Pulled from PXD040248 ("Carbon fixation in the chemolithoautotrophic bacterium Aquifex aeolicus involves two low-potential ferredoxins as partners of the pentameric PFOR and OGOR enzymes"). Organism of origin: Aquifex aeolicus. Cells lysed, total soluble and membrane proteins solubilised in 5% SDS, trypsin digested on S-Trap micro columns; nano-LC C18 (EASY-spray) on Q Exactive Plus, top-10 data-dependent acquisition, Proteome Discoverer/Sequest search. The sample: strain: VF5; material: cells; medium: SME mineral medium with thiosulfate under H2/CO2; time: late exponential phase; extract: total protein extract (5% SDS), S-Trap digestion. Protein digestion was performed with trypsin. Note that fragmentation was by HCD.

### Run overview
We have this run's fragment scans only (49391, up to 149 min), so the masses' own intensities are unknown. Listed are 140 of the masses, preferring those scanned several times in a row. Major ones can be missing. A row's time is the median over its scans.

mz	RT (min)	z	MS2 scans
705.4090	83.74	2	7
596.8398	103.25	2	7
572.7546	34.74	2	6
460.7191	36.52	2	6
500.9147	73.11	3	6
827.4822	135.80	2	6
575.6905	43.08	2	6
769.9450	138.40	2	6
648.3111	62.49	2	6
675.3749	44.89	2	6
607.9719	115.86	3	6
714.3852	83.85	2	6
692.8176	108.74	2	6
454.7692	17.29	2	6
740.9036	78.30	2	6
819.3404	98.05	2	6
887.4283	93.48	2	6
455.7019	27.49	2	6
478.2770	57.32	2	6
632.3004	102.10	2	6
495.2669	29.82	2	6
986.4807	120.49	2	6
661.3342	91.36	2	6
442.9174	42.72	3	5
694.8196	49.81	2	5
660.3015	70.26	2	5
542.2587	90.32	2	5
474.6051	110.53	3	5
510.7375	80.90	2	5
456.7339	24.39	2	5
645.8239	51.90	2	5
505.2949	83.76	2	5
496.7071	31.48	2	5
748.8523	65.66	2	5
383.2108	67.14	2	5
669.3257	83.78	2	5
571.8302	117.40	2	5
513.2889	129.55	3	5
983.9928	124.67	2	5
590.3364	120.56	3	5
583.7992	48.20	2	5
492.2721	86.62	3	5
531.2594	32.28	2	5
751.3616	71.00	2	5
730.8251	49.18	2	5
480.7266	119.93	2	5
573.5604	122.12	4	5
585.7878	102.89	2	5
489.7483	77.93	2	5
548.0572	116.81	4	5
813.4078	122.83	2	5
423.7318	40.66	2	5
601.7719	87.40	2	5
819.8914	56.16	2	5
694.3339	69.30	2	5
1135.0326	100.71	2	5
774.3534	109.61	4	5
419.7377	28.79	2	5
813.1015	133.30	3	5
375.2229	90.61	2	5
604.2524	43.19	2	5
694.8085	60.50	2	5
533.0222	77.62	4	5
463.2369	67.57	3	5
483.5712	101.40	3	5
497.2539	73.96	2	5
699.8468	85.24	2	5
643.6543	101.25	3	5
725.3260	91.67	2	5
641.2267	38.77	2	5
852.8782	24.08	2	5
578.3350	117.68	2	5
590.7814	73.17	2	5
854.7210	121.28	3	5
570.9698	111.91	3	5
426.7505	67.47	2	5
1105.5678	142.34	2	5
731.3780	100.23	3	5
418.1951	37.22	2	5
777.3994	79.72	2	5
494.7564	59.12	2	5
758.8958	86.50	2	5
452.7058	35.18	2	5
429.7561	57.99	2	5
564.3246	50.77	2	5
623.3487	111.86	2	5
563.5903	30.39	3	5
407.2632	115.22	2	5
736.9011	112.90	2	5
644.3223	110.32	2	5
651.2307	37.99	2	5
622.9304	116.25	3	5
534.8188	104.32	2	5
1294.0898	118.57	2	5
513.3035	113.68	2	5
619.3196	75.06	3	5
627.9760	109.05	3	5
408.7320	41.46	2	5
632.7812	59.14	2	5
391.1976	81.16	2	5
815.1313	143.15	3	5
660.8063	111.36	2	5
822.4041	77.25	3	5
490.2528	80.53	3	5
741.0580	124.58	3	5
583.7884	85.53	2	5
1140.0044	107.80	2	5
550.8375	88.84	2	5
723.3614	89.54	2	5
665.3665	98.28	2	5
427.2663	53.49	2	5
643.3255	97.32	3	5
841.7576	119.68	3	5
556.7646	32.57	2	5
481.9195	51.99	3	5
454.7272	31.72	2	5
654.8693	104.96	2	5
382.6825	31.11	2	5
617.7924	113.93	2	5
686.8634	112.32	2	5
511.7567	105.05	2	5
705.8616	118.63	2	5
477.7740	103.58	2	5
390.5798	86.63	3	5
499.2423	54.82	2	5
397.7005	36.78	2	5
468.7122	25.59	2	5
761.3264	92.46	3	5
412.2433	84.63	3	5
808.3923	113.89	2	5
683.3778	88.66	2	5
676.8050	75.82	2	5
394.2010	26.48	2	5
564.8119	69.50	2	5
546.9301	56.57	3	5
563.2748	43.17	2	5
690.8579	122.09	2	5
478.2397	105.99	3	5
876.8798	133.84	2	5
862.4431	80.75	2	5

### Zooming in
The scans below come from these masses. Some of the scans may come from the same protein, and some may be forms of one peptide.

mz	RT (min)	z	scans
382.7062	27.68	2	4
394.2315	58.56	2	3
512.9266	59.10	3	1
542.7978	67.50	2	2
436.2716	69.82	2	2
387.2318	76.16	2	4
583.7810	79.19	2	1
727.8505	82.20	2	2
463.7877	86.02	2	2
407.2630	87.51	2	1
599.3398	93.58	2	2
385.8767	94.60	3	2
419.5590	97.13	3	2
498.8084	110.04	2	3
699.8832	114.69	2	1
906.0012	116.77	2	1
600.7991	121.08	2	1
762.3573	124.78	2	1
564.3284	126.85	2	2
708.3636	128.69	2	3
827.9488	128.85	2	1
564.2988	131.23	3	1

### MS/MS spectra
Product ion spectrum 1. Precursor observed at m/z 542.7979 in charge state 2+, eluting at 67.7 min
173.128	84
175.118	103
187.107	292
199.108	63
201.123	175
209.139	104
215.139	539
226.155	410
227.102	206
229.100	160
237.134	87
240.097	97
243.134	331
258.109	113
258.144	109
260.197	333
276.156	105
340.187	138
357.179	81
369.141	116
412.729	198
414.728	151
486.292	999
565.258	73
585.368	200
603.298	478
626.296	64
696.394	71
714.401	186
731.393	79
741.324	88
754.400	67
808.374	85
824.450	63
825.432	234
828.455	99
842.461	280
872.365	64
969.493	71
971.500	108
Marked peaks:
* 260.197 = y2
* 486.292 = y4
* 714.401 = y6
* 842.461 = y7
* 971.500 = y8
* 243.134 = b2
* 696.394 = y6-H2O
* 824.450 = y7-H2O
* 825.432 = y7-NH3
* 412.729 = y7-H2O^2+
* 808.374 = b7-NH3
* 215.139 = a2
* 199.108 = int PE-CO
* 227.102 = int PE
* 240.097 = int EQ-H2O
* 258.109 = int EQ
* 340.187 = int PEI
* 357.179 = int QEV
Suggested sequence: LEQEVPEIK
Conf.: 99%
Protein: Transcription termination/antitermination protein NusA (nusA, O66618)

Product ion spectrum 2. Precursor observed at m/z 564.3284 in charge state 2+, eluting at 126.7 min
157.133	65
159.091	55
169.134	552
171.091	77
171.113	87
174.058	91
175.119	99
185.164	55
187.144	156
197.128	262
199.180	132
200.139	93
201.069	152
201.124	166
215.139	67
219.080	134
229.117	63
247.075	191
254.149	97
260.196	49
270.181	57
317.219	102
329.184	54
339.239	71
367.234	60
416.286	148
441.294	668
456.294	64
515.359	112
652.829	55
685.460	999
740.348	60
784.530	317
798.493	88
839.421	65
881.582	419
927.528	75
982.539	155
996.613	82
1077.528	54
Marked peaks:
* 260.196 = y2
* 317.219 = y3
* 416.286 = y4
* 515.359 = y5
* 685.460 = y7
* 784.530 = y8
* 881.582 = y9
* 441.294 = y9^2+
* 996.613 = y10
* 247.075 = b2
* 219.080 = a2
* 169.134 = int PV-CO
* 171.113 = int GI
* 197.128 = int PV
* 254.149 = int PVG
* 270.181 = int VGI
* 367.234 = int PVGI
Suggested sequence: MDPVGIVVGLK
Conf.: 99%
Protein: Transcription termination/antitermination protein NusA (nusA, O66618)

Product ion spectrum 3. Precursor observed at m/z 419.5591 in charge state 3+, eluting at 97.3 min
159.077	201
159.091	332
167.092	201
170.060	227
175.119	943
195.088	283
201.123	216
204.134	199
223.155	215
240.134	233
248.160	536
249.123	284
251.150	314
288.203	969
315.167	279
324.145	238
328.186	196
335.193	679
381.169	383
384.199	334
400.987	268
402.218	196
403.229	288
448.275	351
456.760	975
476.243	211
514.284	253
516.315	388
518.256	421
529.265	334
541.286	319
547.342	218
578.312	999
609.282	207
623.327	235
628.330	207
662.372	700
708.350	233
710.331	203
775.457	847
Marked peaks:
* 248.160 = y2
* 335.193 = y3
* 448.275 = y4
* 547.342 = y5
* 662.372 = y6
* 775.457 = y7
* 456.760 = y8^2+
* 578.312 = y10^2+
* 159.077 = b2
* 710.331 = b6
* 541.286 = y9-NH3^2+
* 201.123 = int LS
* 223.155 = int HI-CO
* 251.150 = int HI
* 324.145 = int WH
* 328.186 = int IDV
* 381.169 = int GWH
* 159.091 = immonium W
Suggested sequence: TGWHIDVLSTK
Conf.: 99%
Protein: Transcription termination/antitermination protein NusA (nusA, O66618)

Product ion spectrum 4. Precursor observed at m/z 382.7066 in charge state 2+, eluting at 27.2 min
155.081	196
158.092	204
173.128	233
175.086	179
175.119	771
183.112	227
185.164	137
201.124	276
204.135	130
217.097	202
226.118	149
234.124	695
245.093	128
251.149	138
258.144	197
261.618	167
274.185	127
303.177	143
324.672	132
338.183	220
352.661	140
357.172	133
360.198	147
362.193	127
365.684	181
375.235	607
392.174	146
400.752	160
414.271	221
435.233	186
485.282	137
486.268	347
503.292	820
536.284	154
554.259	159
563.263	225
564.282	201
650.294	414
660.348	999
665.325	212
Marked peaks: none made
Suggested sequence: no confident match

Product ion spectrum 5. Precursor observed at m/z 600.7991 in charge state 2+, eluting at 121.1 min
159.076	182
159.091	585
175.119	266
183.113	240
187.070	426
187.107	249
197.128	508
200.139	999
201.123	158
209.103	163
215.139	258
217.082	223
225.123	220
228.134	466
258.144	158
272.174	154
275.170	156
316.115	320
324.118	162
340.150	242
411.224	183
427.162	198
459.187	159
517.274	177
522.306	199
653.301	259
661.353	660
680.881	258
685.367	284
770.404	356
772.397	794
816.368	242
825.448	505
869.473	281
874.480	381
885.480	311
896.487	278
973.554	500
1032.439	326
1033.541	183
Marked peaks:
* 175.119 = y1
* 522.306 = y4
* 685.367 = y5
* 772.397 = y6
* 885.480 = y7
* 187.070 = b2
* 316.115 = b3
* 159.076 = a2
Suggested sequence: ADELSYLSFR
Conf.: 99%
Protein: Uncharacterized protein (aq_1060, O67159)

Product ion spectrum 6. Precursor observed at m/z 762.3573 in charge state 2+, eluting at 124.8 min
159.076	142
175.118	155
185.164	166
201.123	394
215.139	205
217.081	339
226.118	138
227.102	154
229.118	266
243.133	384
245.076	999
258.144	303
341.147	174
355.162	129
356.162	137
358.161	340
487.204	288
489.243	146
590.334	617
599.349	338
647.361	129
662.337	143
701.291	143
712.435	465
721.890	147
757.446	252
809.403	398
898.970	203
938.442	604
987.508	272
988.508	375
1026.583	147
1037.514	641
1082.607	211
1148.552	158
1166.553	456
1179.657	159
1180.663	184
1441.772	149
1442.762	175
Marked peaks:
* 662.337 = y6
* 809.403 = y7
* 938.442 = y8
* 1037.514 = y9
* 1166.553 = y10
* 245.076 = b2
* 358.161 = b3
* 487.204 = b4
* 1148.552 = y10-H2O
* 217.081 = a2
Suggested sequence: DELEVEFTDEGIK
Conf.: 99%
Protein: Transcription termination/antitermination protein NusA (nusA, O66618)

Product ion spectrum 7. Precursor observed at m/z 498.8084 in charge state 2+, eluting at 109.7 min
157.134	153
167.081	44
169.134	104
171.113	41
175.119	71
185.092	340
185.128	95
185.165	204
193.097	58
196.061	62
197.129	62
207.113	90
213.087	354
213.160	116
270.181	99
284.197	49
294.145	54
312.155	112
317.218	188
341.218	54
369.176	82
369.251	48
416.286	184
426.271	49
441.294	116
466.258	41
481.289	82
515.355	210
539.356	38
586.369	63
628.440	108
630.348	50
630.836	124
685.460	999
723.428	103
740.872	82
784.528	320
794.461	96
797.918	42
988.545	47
Against scan 2, this peptide measures about 131.04 Da lighter. Shared peaks include scan 2's y3, y4, y5, y7, y8 and y9^2+.
Marked peaks:
* 317.218 = y3
* 416.286 = y4
* 515.355 = y5
* 628.440 = y6
* 685.460 = y7
* 784.528 = y8
* 441.294 = y9^2+
* 213.087 = b2
* 312.155 = b3
* 369.176 = b4
* 294.145 = b3-H2O
* 185.092 = a2
* 169.134 = int PV-CO
* 171.113 = int GI
* 185.165 = int IV-CO
* 197.129 = int PV
* 213.160 = int IV
* 270.181 = int VGI
* 369.251 = int VGIV
Suggested sequence: DPVGIVVGLK
Conf.: 99%
Protein: Transcription termination/antitermination protein NusA (nusA, O66618)

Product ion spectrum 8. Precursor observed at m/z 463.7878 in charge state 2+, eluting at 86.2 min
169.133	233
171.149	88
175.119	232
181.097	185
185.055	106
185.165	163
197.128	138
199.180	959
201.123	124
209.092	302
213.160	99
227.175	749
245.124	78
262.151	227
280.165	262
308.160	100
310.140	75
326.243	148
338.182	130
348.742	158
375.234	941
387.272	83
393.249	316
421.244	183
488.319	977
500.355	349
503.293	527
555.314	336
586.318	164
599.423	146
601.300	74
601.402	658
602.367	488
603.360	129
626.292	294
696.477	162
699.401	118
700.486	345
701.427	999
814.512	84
Marked peaks:
* 175.119 = y1
* 262.151 = y2
* 375.234 = y3
* 488.319 = y4
* 601.402 = y5
* 245.124 = y2-NH3
* 209.092 = b2-H2O
* 308.160 = b3-H2O
* 421.244 = b4-H2O
* 326.243 = int VLI
Suggested sequence: EPVLILSR
Conf.: 99%
Protein: Transcription termination/antitermination protein NusA (nusA, O66618)

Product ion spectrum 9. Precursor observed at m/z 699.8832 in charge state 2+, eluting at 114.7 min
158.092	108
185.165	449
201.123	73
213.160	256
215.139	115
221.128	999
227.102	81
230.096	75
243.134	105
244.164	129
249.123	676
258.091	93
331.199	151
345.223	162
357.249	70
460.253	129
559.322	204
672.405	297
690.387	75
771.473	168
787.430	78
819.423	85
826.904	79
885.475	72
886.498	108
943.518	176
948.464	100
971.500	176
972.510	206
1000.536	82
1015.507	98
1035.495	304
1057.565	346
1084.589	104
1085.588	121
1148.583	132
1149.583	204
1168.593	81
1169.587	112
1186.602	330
Marked peaks:
* 345.223 = y3
* 460.253 = y4
* 559.322 = y5
* 672.405 = y6
* 771.473 = y7
* 886.498 = y8
* 943.518 = y9
* 1057.565 = y10
* 1186.602 = y11
* 213.160 = b2
* 158.092 = y1-NH3
* 1168.593 = y11-H2O
* 1169.587 = y11-NH3
* 185.165 = a2
Suggested sequence: VLENGDVIVDLGR
Conf.: 99%
Protein: Transcription termination/antitermination protein NusA (nusA, O66618)
Probably mixed in: TFISEELM[Oxidation]VSPK (2+), giving y2 244.164, b2 249.123, y3 331.199, y6 690.387, y7 819.423, y8 948.464, y10 1148.583

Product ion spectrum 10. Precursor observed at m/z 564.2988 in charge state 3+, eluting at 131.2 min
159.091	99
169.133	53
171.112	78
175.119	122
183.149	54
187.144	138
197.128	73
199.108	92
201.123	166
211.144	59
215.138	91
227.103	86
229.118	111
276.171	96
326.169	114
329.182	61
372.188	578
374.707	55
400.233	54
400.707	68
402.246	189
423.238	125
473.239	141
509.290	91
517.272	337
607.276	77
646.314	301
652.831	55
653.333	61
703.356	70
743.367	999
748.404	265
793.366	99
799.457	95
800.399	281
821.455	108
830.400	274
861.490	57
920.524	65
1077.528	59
Marked peaks:
* 175.119 = y1
* 402.246 = y3
* 517.272 = y4
* 646.314 = y5
* 743.367 = y6
* 372.188 = y6^2+
* 830.400 = y7
* 276.171 = b2
* 423.238 = b3
* 748.404 = b6
* 374.707 = b6^2+
* 861.490 = b7
* 183.149 = int PL-CO
* 199.108 = int PE-CO
* 201.123 = int IS
* 211.144 = int PL
* 227.103 = int PE
* 229.118 = int LD
* 326.169 = int PLD
* 473.239 = int FPLD
Suggested sequence: FKFPLDISPEDLNR
Conf.: 99%
Protein: Transcription termination/antitermination protein NusA (nusA, O66618)

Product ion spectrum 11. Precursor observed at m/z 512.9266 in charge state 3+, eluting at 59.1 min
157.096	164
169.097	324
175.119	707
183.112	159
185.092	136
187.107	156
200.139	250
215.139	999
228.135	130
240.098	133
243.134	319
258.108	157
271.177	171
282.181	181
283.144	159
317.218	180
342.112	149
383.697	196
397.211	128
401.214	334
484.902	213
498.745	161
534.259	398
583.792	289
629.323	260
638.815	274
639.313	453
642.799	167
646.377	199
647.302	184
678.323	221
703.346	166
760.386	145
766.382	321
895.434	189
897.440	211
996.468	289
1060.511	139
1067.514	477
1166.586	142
Marked peaks:
* 175.119 = y1
* 401.214 = y3
* 629.323 = y5
* 766.382 = y6
* 383.697 = y6^2+
* 895.434 = y7
* 996.468 = y8
* 498.745 = y8^2+
* 1067.514 = y9
* 534.259 = y9^2+
* 1166.586 = y10
* 583.792 = y10^2+
* 243.134 = b2
* 638.815 = y11-H2O^2+
* 639.313 = y11-NH3^2+
* 703.346 = y12-H2O^2+
* 215.139 = a2
* 200.139 = int QV-CO
* 228.135 = int QV
* 240.098 = int EQ-H2O
* 258.108 = int EQ
Suggested sequence: IEQVATEHDLPER
Conf.: 99%
Protein: Transcription termination/antitermination protein NusA (nusA, O66618)

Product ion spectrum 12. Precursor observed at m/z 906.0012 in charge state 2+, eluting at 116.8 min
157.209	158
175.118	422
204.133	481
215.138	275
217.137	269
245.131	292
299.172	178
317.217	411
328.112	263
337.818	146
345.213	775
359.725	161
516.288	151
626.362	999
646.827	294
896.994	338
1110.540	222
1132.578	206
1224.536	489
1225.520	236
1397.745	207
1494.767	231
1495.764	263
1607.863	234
Marked peaks:
* 204.133 = y2
* 317.217 = y3
* 626.362 = b6
* 1110.540 = b10
* 1494.767 = b14
* 1607.863 = b15
* 646.827 = b12-H2O^2+
* 896.994 = prec-H2O^2+
* 1495.764 = b14 13C
Suggested sequence: RAEVAVPEEELSLAIGK
Conf.: 90%
Protein: Transcription termination/antitermination protein NusA (nusA, O66618)

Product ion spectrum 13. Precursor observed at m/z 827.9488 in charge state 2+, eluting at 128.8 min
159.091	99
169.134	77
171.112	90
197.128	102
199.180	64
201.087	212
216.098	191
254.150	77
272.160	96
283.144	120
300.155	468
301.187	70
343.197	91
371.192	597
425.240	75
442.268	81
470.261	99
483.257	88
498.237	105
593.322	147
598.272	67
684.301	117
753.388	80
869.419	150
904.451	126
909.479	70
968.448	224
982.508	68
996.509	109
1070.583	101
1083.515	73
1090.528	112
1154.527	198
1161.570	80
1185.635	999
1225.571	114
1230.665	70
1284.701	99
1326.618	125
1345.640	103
Marked peaks:
* 1185.635 = y11
* 593.322 = y11^2+
* 1284.701 = y12
* 201.087 = b2
* 300.155 = b3
* 371.192 = b4
* 470.261 = b5
* 272.160 = a3
* 343.197 = a4
* 442.268 = a5
* 169.134 = int VP-CO
* 171.112 = int VA
* 197.128 = int VP
* 598.272 = int PEEEL
Suggested sequence: AEVAVPEEELSLAIGK
Conf.: 90%
Protein: Transcription termination/antitermination protein NusA (nusA, O66618)
Probably mixed in: SAGLTAWGNIADGM[Oxidation]FK (2+), giving b3 216.098, y4 498.237, y6 684.301, y9 968.448, y10 1154.527, y11 1225.571, y12 1326.618

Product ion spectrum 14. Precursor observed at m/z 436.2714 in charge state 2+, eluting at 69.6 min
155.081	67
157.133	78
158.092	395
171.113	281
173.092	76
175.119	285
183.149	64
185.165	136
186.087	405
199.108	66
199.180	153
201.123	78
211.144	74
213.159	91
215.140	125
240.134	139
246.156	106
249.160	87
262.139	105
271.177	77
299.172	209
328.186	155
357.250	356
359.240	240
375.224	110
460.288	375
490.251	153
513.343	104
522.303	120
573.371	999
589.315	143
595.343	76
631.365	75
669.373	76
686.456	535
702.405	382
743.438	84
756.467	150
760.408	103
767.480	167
Marked peaks:
* 175.119 = y1
* 359.240 = y3
* 460.288 = y4
* 573.371 = y5
* 686.456 = y6
* 186.087 = b2
* 299.172 = b3
* 158.092 = a2
* 271.177 = a3
* 155.081 = int TA-H2O
* 173.092 = int TA
* 215.140 = int IT
Suggested sequence: NAIITAIR
Conf.: 99%
Protein: Transcription termination/antitermination protein NusA (nusA, O66618)

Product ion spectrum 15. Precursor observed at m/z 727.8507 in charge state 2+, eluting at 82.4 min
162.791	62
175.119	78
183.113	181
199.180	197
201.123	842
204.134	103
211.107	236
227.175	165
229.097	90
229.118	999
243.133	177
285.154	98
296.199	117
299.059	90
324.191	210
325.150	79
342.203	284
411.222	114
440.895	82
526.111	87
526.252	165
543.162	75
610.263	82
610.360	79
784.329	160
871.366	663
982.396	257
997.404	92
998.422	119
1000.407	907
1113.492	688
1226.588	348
Marked peaks:
* 411.222 = y3
* 526.252 = y4
* 784.329 = y6
* 871.366 = y7
* 1000.407 = y8
* 1113.492 = y9
* 1226.588 = y10
* 229.118 = b2
* 342.203 = b3
* 982.396 = y8-H2O
* 211.107 = b2-H2O
* 324.191 = b3-H2O
* 201.123 = a2
* 199.180 = int IL-CO
* 227.175 = int IL
* 243.133 = int LE
Suggested sequence: EVILESEEDTYK
Conf.: 99%
Protein: tRNA threonylcarbamoyladenosine biosynthesis protein TsaE (tsaE, O67011)

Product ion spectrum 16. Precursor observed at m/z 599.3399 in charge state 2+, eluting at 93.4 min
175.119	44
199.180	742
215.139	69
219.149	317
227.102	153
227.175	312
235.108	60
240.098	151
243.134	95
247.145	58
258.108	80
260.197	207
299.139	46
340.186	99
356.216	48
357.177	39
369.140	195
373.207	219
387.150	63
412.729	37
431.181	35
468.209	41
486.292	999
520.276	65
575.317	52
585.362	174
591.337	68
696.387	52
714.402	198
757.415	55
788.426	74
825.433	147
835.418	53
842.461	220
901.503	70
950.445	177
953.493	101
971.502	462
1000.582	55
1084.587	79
Relative to scan 1, this peptide measures about 113.08 Da heavier. Recurring here: scan 1's y2, y4, y6, y7 and y8. Moved by the same mass: that scan's b2 to 356.216 (b3 here).
Marked peaks:
* 260.197 = y2
* 486.292 = y4
* 585.362 = y5
* 714.402 = y6
* 842.461 = y7
* 971.502 = y8
* 1084.587 = y9
* 227.175 = b2
* 356.216 = b3
* 696.387 = y6-H2O
* 825.433 = y7-NH3
* 412.729 = y7-H2O^2+
* 953.493 = y8-H2O
* 199.180 = a2
* 215.139 = int LE-CO
* 227.102 = int PE
* 240.098 = int EQ-H2O
* 243.134 = int LE
* 258.108 = int EQ
* 340.186 = int PEI
* 357.177 = int QEV
* 369.140 = int EQE-H2O
* 387.150 = int EQE
Suggested sequence: LLEQEVPEIK
Conf.: 99%
Protein: Transcription termination/antitermination protein NusA (nusA, O66618)

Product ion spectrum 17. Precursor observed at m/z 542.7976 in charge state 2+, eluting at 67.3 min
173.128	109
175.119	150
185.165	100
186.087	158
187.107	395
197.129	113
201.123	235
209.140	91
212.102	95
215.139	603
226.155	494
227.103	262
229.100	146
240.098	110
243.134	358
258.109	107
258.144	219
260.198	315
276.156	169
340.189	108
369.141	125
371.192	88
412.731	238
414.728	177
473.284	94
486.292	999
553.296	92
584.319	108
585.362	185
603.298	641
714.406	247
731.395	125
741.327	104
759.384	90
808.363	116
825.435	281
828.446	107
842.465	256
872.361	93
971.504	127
The same precursor as scan 1 and at about the same time. Recurring here: that scan's b2, y2, y4, y6, y7 and y8.
Marked peaks:
* 260.198 = y2
* 486.292 = y4
* 585.362 = y5
* 714.406 = y6
* 842.465 = y7
* 971.504 = y8
* 243.134 = b2
* 371.192 = b3
* 825.435 = y7-NH3
* 412.731 = y7-H2O^2+
* 215.139 = a2
* 197.129 = int VP
* 227.103 = int PE
* 240.098 = int EQ-H2O
* 258.109 = int EQ
* 340.189 = int PEI
Suggested sequence: LEQEVPEIK
Conf.: 99%
Protein: Transcription termination/antitermination protein NusA (nusA, O66618)

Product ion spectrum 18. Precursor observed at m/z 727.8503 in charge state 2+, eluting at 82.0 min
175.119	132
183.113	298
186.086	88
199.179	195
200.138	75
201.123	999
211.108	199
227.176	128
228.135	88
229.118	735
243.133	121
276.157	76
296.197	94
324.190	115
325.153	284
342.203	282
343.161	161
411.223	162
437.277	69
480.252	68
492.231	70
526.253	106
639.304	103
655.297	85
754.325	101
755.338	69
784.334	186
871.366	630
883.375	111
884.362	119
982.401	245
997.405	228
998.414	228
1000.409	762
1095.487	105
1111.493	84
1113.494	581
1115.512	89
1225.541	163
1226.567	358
The same precursor as scan 15 and at about the same time. Recurring here: that scan's b3, y3, y4, y6, y7, y8, y9 and y10.
Marked peaks:
* 411.223 = y3
* 526.253 = y4
* 655.297 = y5
* 784.334 = y6
* 871.366 = y7
* 1000.409 = y8
* 1113.494 = y9
* 1226.567 = y10
* 229.118 = b2
* 342.203 = b3
* 982.401 = y8-H2O
* 1095.487 = y9-H2O
* 211.108 = b2-H2O
* 324.190 = b3-H2O
* 437.277 = b4-H2O
* 201.123 = a2
* 199.179 = int IL-CO
* 227.176 = int IL
* 243.133 = int LE
Suggested sequence: EVILESEEDTYK
Conf.: 99%
Protein: tRNA threonylcarbamoyladenosine biosynthesis protein TsaE (tsaE, O67011)

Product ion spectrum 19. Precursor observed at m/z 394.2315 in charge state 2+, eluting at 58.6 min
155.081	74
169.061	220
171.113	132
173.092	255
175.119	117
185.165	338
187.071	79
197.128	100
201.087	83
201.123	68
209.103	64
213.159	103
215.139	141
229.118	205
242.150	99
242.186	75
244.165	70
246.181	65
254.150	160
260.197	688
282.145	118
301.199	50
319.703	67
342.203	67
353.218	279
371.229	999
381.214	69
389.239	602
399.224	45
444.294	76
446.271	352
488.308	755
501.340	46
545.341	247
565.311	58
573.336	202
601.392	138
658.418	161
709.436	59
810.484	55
Marked peaks:
* 260.197 = y2
* 389.239 = y3
* 488.308 = y4
* 601.392 = y5
* 301.199 = y5^2+
* 658.418 = y6
* 187.071 = b2
* 399.224 = b4
* 242.186 = y2-H2O
* 371.229 = y3-H2O
* 169.061 = b2-H2O
* 282.145 = b3-H2O
* 381.214 = b4-H2O
* 171.113 = int GL
* 185.165 = int LV-CO
* 201.123 = int VE-CO
* 213.159 = int LV
* 229.118 = int VE
* 342.203 = int LVE
Suggested sequence: EGLVEIK
Conf.: 99%
Protein: Transcription termination/antitermination protein NusA (nusA, O66618)

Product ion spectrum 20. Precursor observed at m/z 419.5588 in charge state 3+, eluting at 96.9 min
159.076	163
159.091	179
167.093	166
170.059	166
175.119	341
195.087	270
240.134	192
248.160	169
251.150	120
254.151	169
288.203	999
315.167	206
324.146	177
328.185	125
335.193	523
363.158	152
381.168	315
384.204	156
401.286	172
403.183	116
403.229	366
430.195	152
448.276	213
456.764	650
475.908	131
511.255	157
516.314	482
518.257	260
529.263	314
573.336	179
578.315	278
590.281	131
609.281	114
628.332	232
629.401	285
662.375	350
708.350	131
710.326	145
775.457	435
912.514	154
The same precursor as scan 3 and at about the same time. Recurring here: that scan's b6, y2, y3, y4, y6, y7, y8^2+ and y10^2+.
Marked peaks:
* 248.160 = y2
* 335.193 = y3
* 448.276 = y4
* 662.375 = y6
* 775.457 = y7
* 912.514 = y8
* 456.764 = y8^2+
* 578.315 = y10^2+
* 159.076 = b2
* 710.326 = b6
* 328.185 = int IDV
* 381.168 = int GWH
* 159.091 = immonium W
Suggested sequence: TGWHIDVLSTK
Conf.: 99%
Protein: Transcription termination/antitermination protein NusA (nusA, O66618)

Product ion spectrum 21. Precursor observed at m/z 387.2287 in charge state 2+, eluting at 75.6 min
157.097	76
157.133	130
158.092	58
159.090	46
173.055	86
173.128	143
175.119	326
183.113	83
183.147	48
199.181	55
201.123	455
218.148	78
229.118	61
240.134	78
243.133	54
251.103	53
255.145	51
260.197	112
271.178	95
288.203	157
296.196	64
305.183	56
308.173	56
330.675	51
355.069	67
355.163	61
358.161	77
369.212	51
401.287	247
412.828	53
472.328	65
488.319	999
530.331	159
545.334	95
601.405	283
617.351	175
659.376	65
Marked peaks:
* 175.119 = y1
* 288.203 = y2
* 401.287 = y3
* 488.319 = y4
* 601.405 = y5
* 173.055 = b2
* 158.092 = y1-NH3
* 271.178 = y2-NH3
* 355.163 = b4-H2O
* 173.128 = int LS-CO
* 183.113 = int LS-H2O
* 201.123 = int LS
* 229.118 = int DL
Suggested sequence: GDLSLLR
Conf.: 99%
Protein: Uncharacterized protein (aq_1060, O67159)

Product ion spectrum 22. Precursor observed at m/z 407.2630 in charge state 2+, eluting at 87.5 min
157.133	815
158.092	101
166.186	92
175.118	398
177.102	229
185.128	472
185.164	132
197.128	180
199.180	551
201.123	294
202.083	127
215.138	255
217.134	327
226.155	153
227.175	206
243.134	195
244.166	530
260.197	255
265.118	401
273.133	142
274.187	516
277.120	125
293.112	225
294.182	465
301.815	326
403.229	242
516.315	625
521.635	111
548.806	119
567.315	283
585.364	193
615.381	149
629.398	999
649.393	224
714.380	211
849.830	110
Marked peaks:
* 175.118 = y1
* 274.187 = y2
* 403.229 = y3
* 516.315 = y4
* 629.398 = y5
* 185.128 = b2
* 158.092 = y1-NH3
* 157.133 = a2
Suggested sequence: ALLLEVR
Conf.: 99%
Protein: Transcription termination/antitermination protein NusA (nusA, O66618)

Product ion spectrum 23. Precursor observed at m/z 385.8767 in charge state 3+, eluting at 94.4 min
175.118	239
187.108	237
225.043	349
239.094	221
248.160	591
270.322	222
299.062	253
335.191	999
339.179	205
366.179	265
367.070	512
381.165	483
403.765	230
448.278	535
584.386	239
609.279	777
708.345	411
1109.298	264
Compared with scan 20, this peptide measures about 101.05 Da lighter. Recurring here: scan 20's y2, y3 and y4. Moved by the same mass: that scan's b6 to 609.279 (b5 here).
Marked peaks:
* 248.160 = y2
* 335.191 = y3
* 448.278 = y4
* 381.165 = b3
* 609.279 = b5
* 708.345 = b6
* 366.179 = int HID
Suggested sequence: GWHIDVLSTK
Conf.: 99%
Protein: Transcription termination/antitermination protein NusA (nusA, O66618)

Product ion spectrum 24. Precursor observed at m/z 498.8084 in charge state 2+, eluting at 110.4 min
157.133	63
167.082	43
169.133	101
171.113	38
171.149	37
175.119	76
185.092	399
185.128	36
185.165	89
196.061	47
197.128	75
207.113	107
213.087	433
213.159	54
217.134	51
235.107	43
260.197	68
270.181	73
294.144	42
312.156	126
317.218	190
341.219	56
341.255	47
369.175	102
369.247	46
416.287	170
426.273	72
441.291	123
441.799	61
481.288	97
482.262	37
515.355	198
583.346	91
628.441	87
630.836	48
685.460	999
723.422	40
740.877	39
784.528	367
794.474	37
The same precursor as scan 7. Recurring here: scan 7's b4, y3, y4, y5, y6, y7, y8 and y9^2+.
Marked peaks:
* 260.197 = y2
* 317.218 = y3
* 416.287 = y4
* 515.355 = y5
* 628.441 = y6
* 685.460 = y7
* 784.528 = y8
* 441.291 = y9^2+
* 213.087 = b2
* 312.156 = b3
* 369.175 = b4
* 482.262 = b5
* 294.144 = b3-H2O
* 185.092 = a2
* 169.133 = int PV-CO
* 171.113 = int GI
* 185.165 = int IV-CO
* 197.128 = int PV
* 213.159 = int IV
* 270.181 = int VGI
* 369.247 = int VGIV
Suggested sequence: DPVGIVVGLK
Conf.: 99%
Protein: Transcription termination/antitermination protein NusA (nusA, O66618)

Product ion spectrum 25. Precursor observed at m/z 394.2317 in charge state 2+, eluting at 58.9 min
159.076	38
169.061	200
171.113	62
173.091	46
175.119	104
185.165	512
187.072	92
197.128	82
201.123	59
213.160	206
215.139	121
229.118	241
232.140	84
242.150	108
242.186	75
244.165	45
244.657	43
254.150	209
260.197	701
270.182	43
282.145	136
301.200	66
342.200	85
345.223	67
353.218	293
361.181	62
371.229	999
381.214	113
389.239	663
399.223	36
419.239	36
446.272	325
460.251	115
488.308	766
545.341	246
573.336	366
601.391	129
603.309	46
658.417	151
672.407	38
The same precursor as scan 19 and at about the same time. Recurring here: that scan's b2, b4, y2, y3, y4, y5, y5^2+ and y6.
Marked peaks:
* 260.197 = y2
* 389.239 = y3
* 488.308 = y4
* 244.657 = y4^2+
* 601.391 = y5
* 301.200 = y5^2+
* 658.417 = y6
* 187.072 = b2
* 399.223 = b4
* 242.186 = y2-H2O
* 371.229 = y3-H2O
* 169.061 = b2-H2O
* 282.145 = b3-H2O
* 381.214 = b4-H2O
* 159.076 = a2
* 171.113 = int GL
* 185.165 = int LV-CO
* 201.123 = int VE-CO
* 213.160 = int LV
* 229.118 = int VE
* 270.182 = int GLV
* 342.200 = int LVE
Suggested sequence: EGLVEIK
Conf.: 99%
Protein: Transcription termination/antitermination protein NusA (nusA, O66618)

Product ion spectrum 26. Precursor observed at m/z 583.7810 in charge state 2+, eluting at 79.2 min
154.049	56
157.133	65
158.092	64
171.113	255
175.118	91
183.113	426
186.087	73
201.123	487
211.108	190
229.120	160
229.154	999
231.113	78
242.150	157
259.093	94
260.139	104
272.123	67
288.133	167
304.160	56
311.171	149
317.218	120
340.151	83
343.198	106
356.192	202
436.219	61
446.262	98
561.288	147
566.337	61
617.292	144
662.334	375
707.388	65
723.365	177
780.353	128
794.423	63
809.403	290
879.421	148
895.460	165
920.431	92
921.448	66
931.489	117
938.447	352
Relative to scan 6, the neutral mass is about 357.15 Da lighter. Recurring here: scan 6's y6, y7 and y8.
Marked peaks:
* 317.218 = y3
* 446.262 = y4
* 561.288 = y5
* 662.334 = y6
* 809.403 = y7
* 938.447 = y8
* 229.120 = b2
* 920.431 = y8-H2O
* 211.108 = b2-H2O
* 340.151 = b3-H2O
* 201.123 = a2
Suggested sequence: EVEFTDEGIK
Conf.: 99%
Protein: Transcription termination/antitermination protein NusA (nusA, O66618)

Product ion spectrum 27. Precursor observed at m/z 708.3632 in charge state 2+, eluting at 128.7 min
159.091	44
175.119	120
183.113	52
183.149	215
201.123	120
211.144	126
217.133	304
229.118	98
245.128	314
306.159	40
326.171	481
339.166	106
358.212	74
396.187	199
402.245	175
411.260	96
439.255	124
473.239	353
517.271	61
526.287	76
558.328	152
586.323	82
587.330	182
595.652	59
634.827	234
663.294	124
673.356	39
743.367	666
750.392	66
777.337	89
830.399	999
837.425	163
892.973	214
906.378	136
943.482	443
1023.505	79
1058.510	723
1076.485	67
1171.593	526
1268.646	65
Compared with scan 10, this peptide measures about 275.16 Da lighter. Recurring here: that scan's y1, y3, y4, y6 and y7. Moved by the same mass: that scan's b6 to 473.239 (b4 here), b7 to 586.323 (b5 here).
Marked peaks:
* 175.119 = y1
* 402.245 = y3
* 517.271 = y4
* 743.367 = y6
* 830.399 = y7
* 943.482 = y8
* 1058.510 = y9
* 1171.593 = y10
* 1268.646 = y11
* 634.827 = y11^2+
* 245.128 = b2
* 358.212 = b3
* 473.239 = b4
* 586.323 = b5
* 673.356 = b6
* 217.133 = a2
* 558.328 = a5
* 183.113 = int IS-H2O
* 183.149 = int PL-CO
* 201.123 = int IS
* 211.144 = int PL
* 229.118 = int LD
* 326.171 = int PLD
* 439.255 = int PLDI
* 526.287 = int PLDIS
Suggested sequence: FPLDISPEDLNR
Conf.: 99%
Protein: Transcription termination/antitermination protein NusA (nusA, O66618)

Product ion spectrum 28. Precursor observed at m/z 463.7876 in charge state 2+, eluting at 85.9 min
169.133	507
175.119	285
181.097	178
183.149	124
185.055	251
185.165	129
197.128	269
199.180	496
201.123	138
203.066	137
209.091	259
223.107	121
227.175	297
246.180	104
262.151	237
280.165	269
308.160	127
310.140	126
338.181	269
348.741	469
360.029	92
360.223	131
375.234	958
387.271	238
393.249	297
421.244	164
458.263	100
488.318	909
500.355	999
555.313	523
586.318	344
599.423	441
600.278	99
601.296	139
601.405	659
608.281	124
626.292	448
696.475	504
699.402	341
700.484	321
The same precursor as scan 8 and at about the same time. Recurring here: scan 8's y1, y2, y3, y4 and y5.
Marked peaks:
* 175.119 = y1
* 262.151 = y2
* 375.234 = y3
* 488.318 = y4
* 601.405 = y5
* 209.091 = b2-H2O
* 308.160 = b3-H2O
* 421.244 = b4-H2O
Suggested sequence: EPVLILSR
Conf.: 99%
Protein: Transcription termination/antitermination protein NusA (nusA, O66618)

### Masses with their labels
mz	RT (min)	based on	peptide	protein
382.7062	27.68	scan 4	unknown	-
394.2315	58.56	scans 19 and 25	EGLVEIK	nusA
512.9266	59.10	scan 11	IEQVATEHDLPER	nusA
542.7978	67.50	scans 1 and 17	LEQEVPEIK	nusA
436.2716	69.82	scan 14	NAIITAIR	nusA
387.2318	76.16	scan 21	GDLSLLR	Uncharacterized protein (O67159)
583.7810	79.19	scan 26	EVEFTDEGIK	nusA
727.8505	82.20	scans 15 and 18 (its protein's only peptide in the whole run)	EVILESEEDTYK	tsaE (rests on one peptide)
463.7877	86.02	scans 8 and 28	EPVLILSR	nusA
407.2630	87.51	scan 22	ALLLEVR	nusA
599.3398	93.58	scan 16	LLEQEVPEIK	nusA
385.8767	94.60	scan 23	GWHIDVLSTK	nusA
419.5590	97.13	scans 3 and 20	TGWHIDVLSTK	nusA
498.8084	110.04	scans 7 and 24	DPVGIVVGLK	nusA
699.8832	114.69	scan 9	VLENGDVIVDLGR	nusA
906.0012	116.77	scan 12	RAEVAVPEEELSLAIGK	nusA
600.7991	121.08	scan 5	ADELSYLSFR	Uncharacterized protein (O67159)
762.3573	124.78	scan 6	DELEVEFTDEGIK	nusA
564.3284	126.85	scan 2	MDPVGIVVGLK	nusA
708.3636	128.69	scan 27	FPLDISPEDLNR	nusA
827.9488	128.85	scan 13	AEVAVPEEELSLAIGK	nusA
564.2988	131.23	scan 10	FKFPLDISPEDLNR	nusA

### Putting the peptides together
- Scans 1, 2, 3, 6, 7, 8, 9, 10, 11, 12, 13, 14, 16, 17, 19, 20, 22, 23, 24, 25, 26, 27 and 28: 18 peptides of Transcription termination/antitermination protein NusA (nusA, O66618). These scans cover residues 10-22, 30-37, 44-56, 68-81, 122-134, 158-164, 169-176, 185-201, 222-232, 281-297 and 309-319 of its 337 residues.
- Scans 5 and 21: 2 peptides of Uncharacterized protein (aq_1060, O67159). These scans cover residues 41-50 and 355-361 of its 374 residues.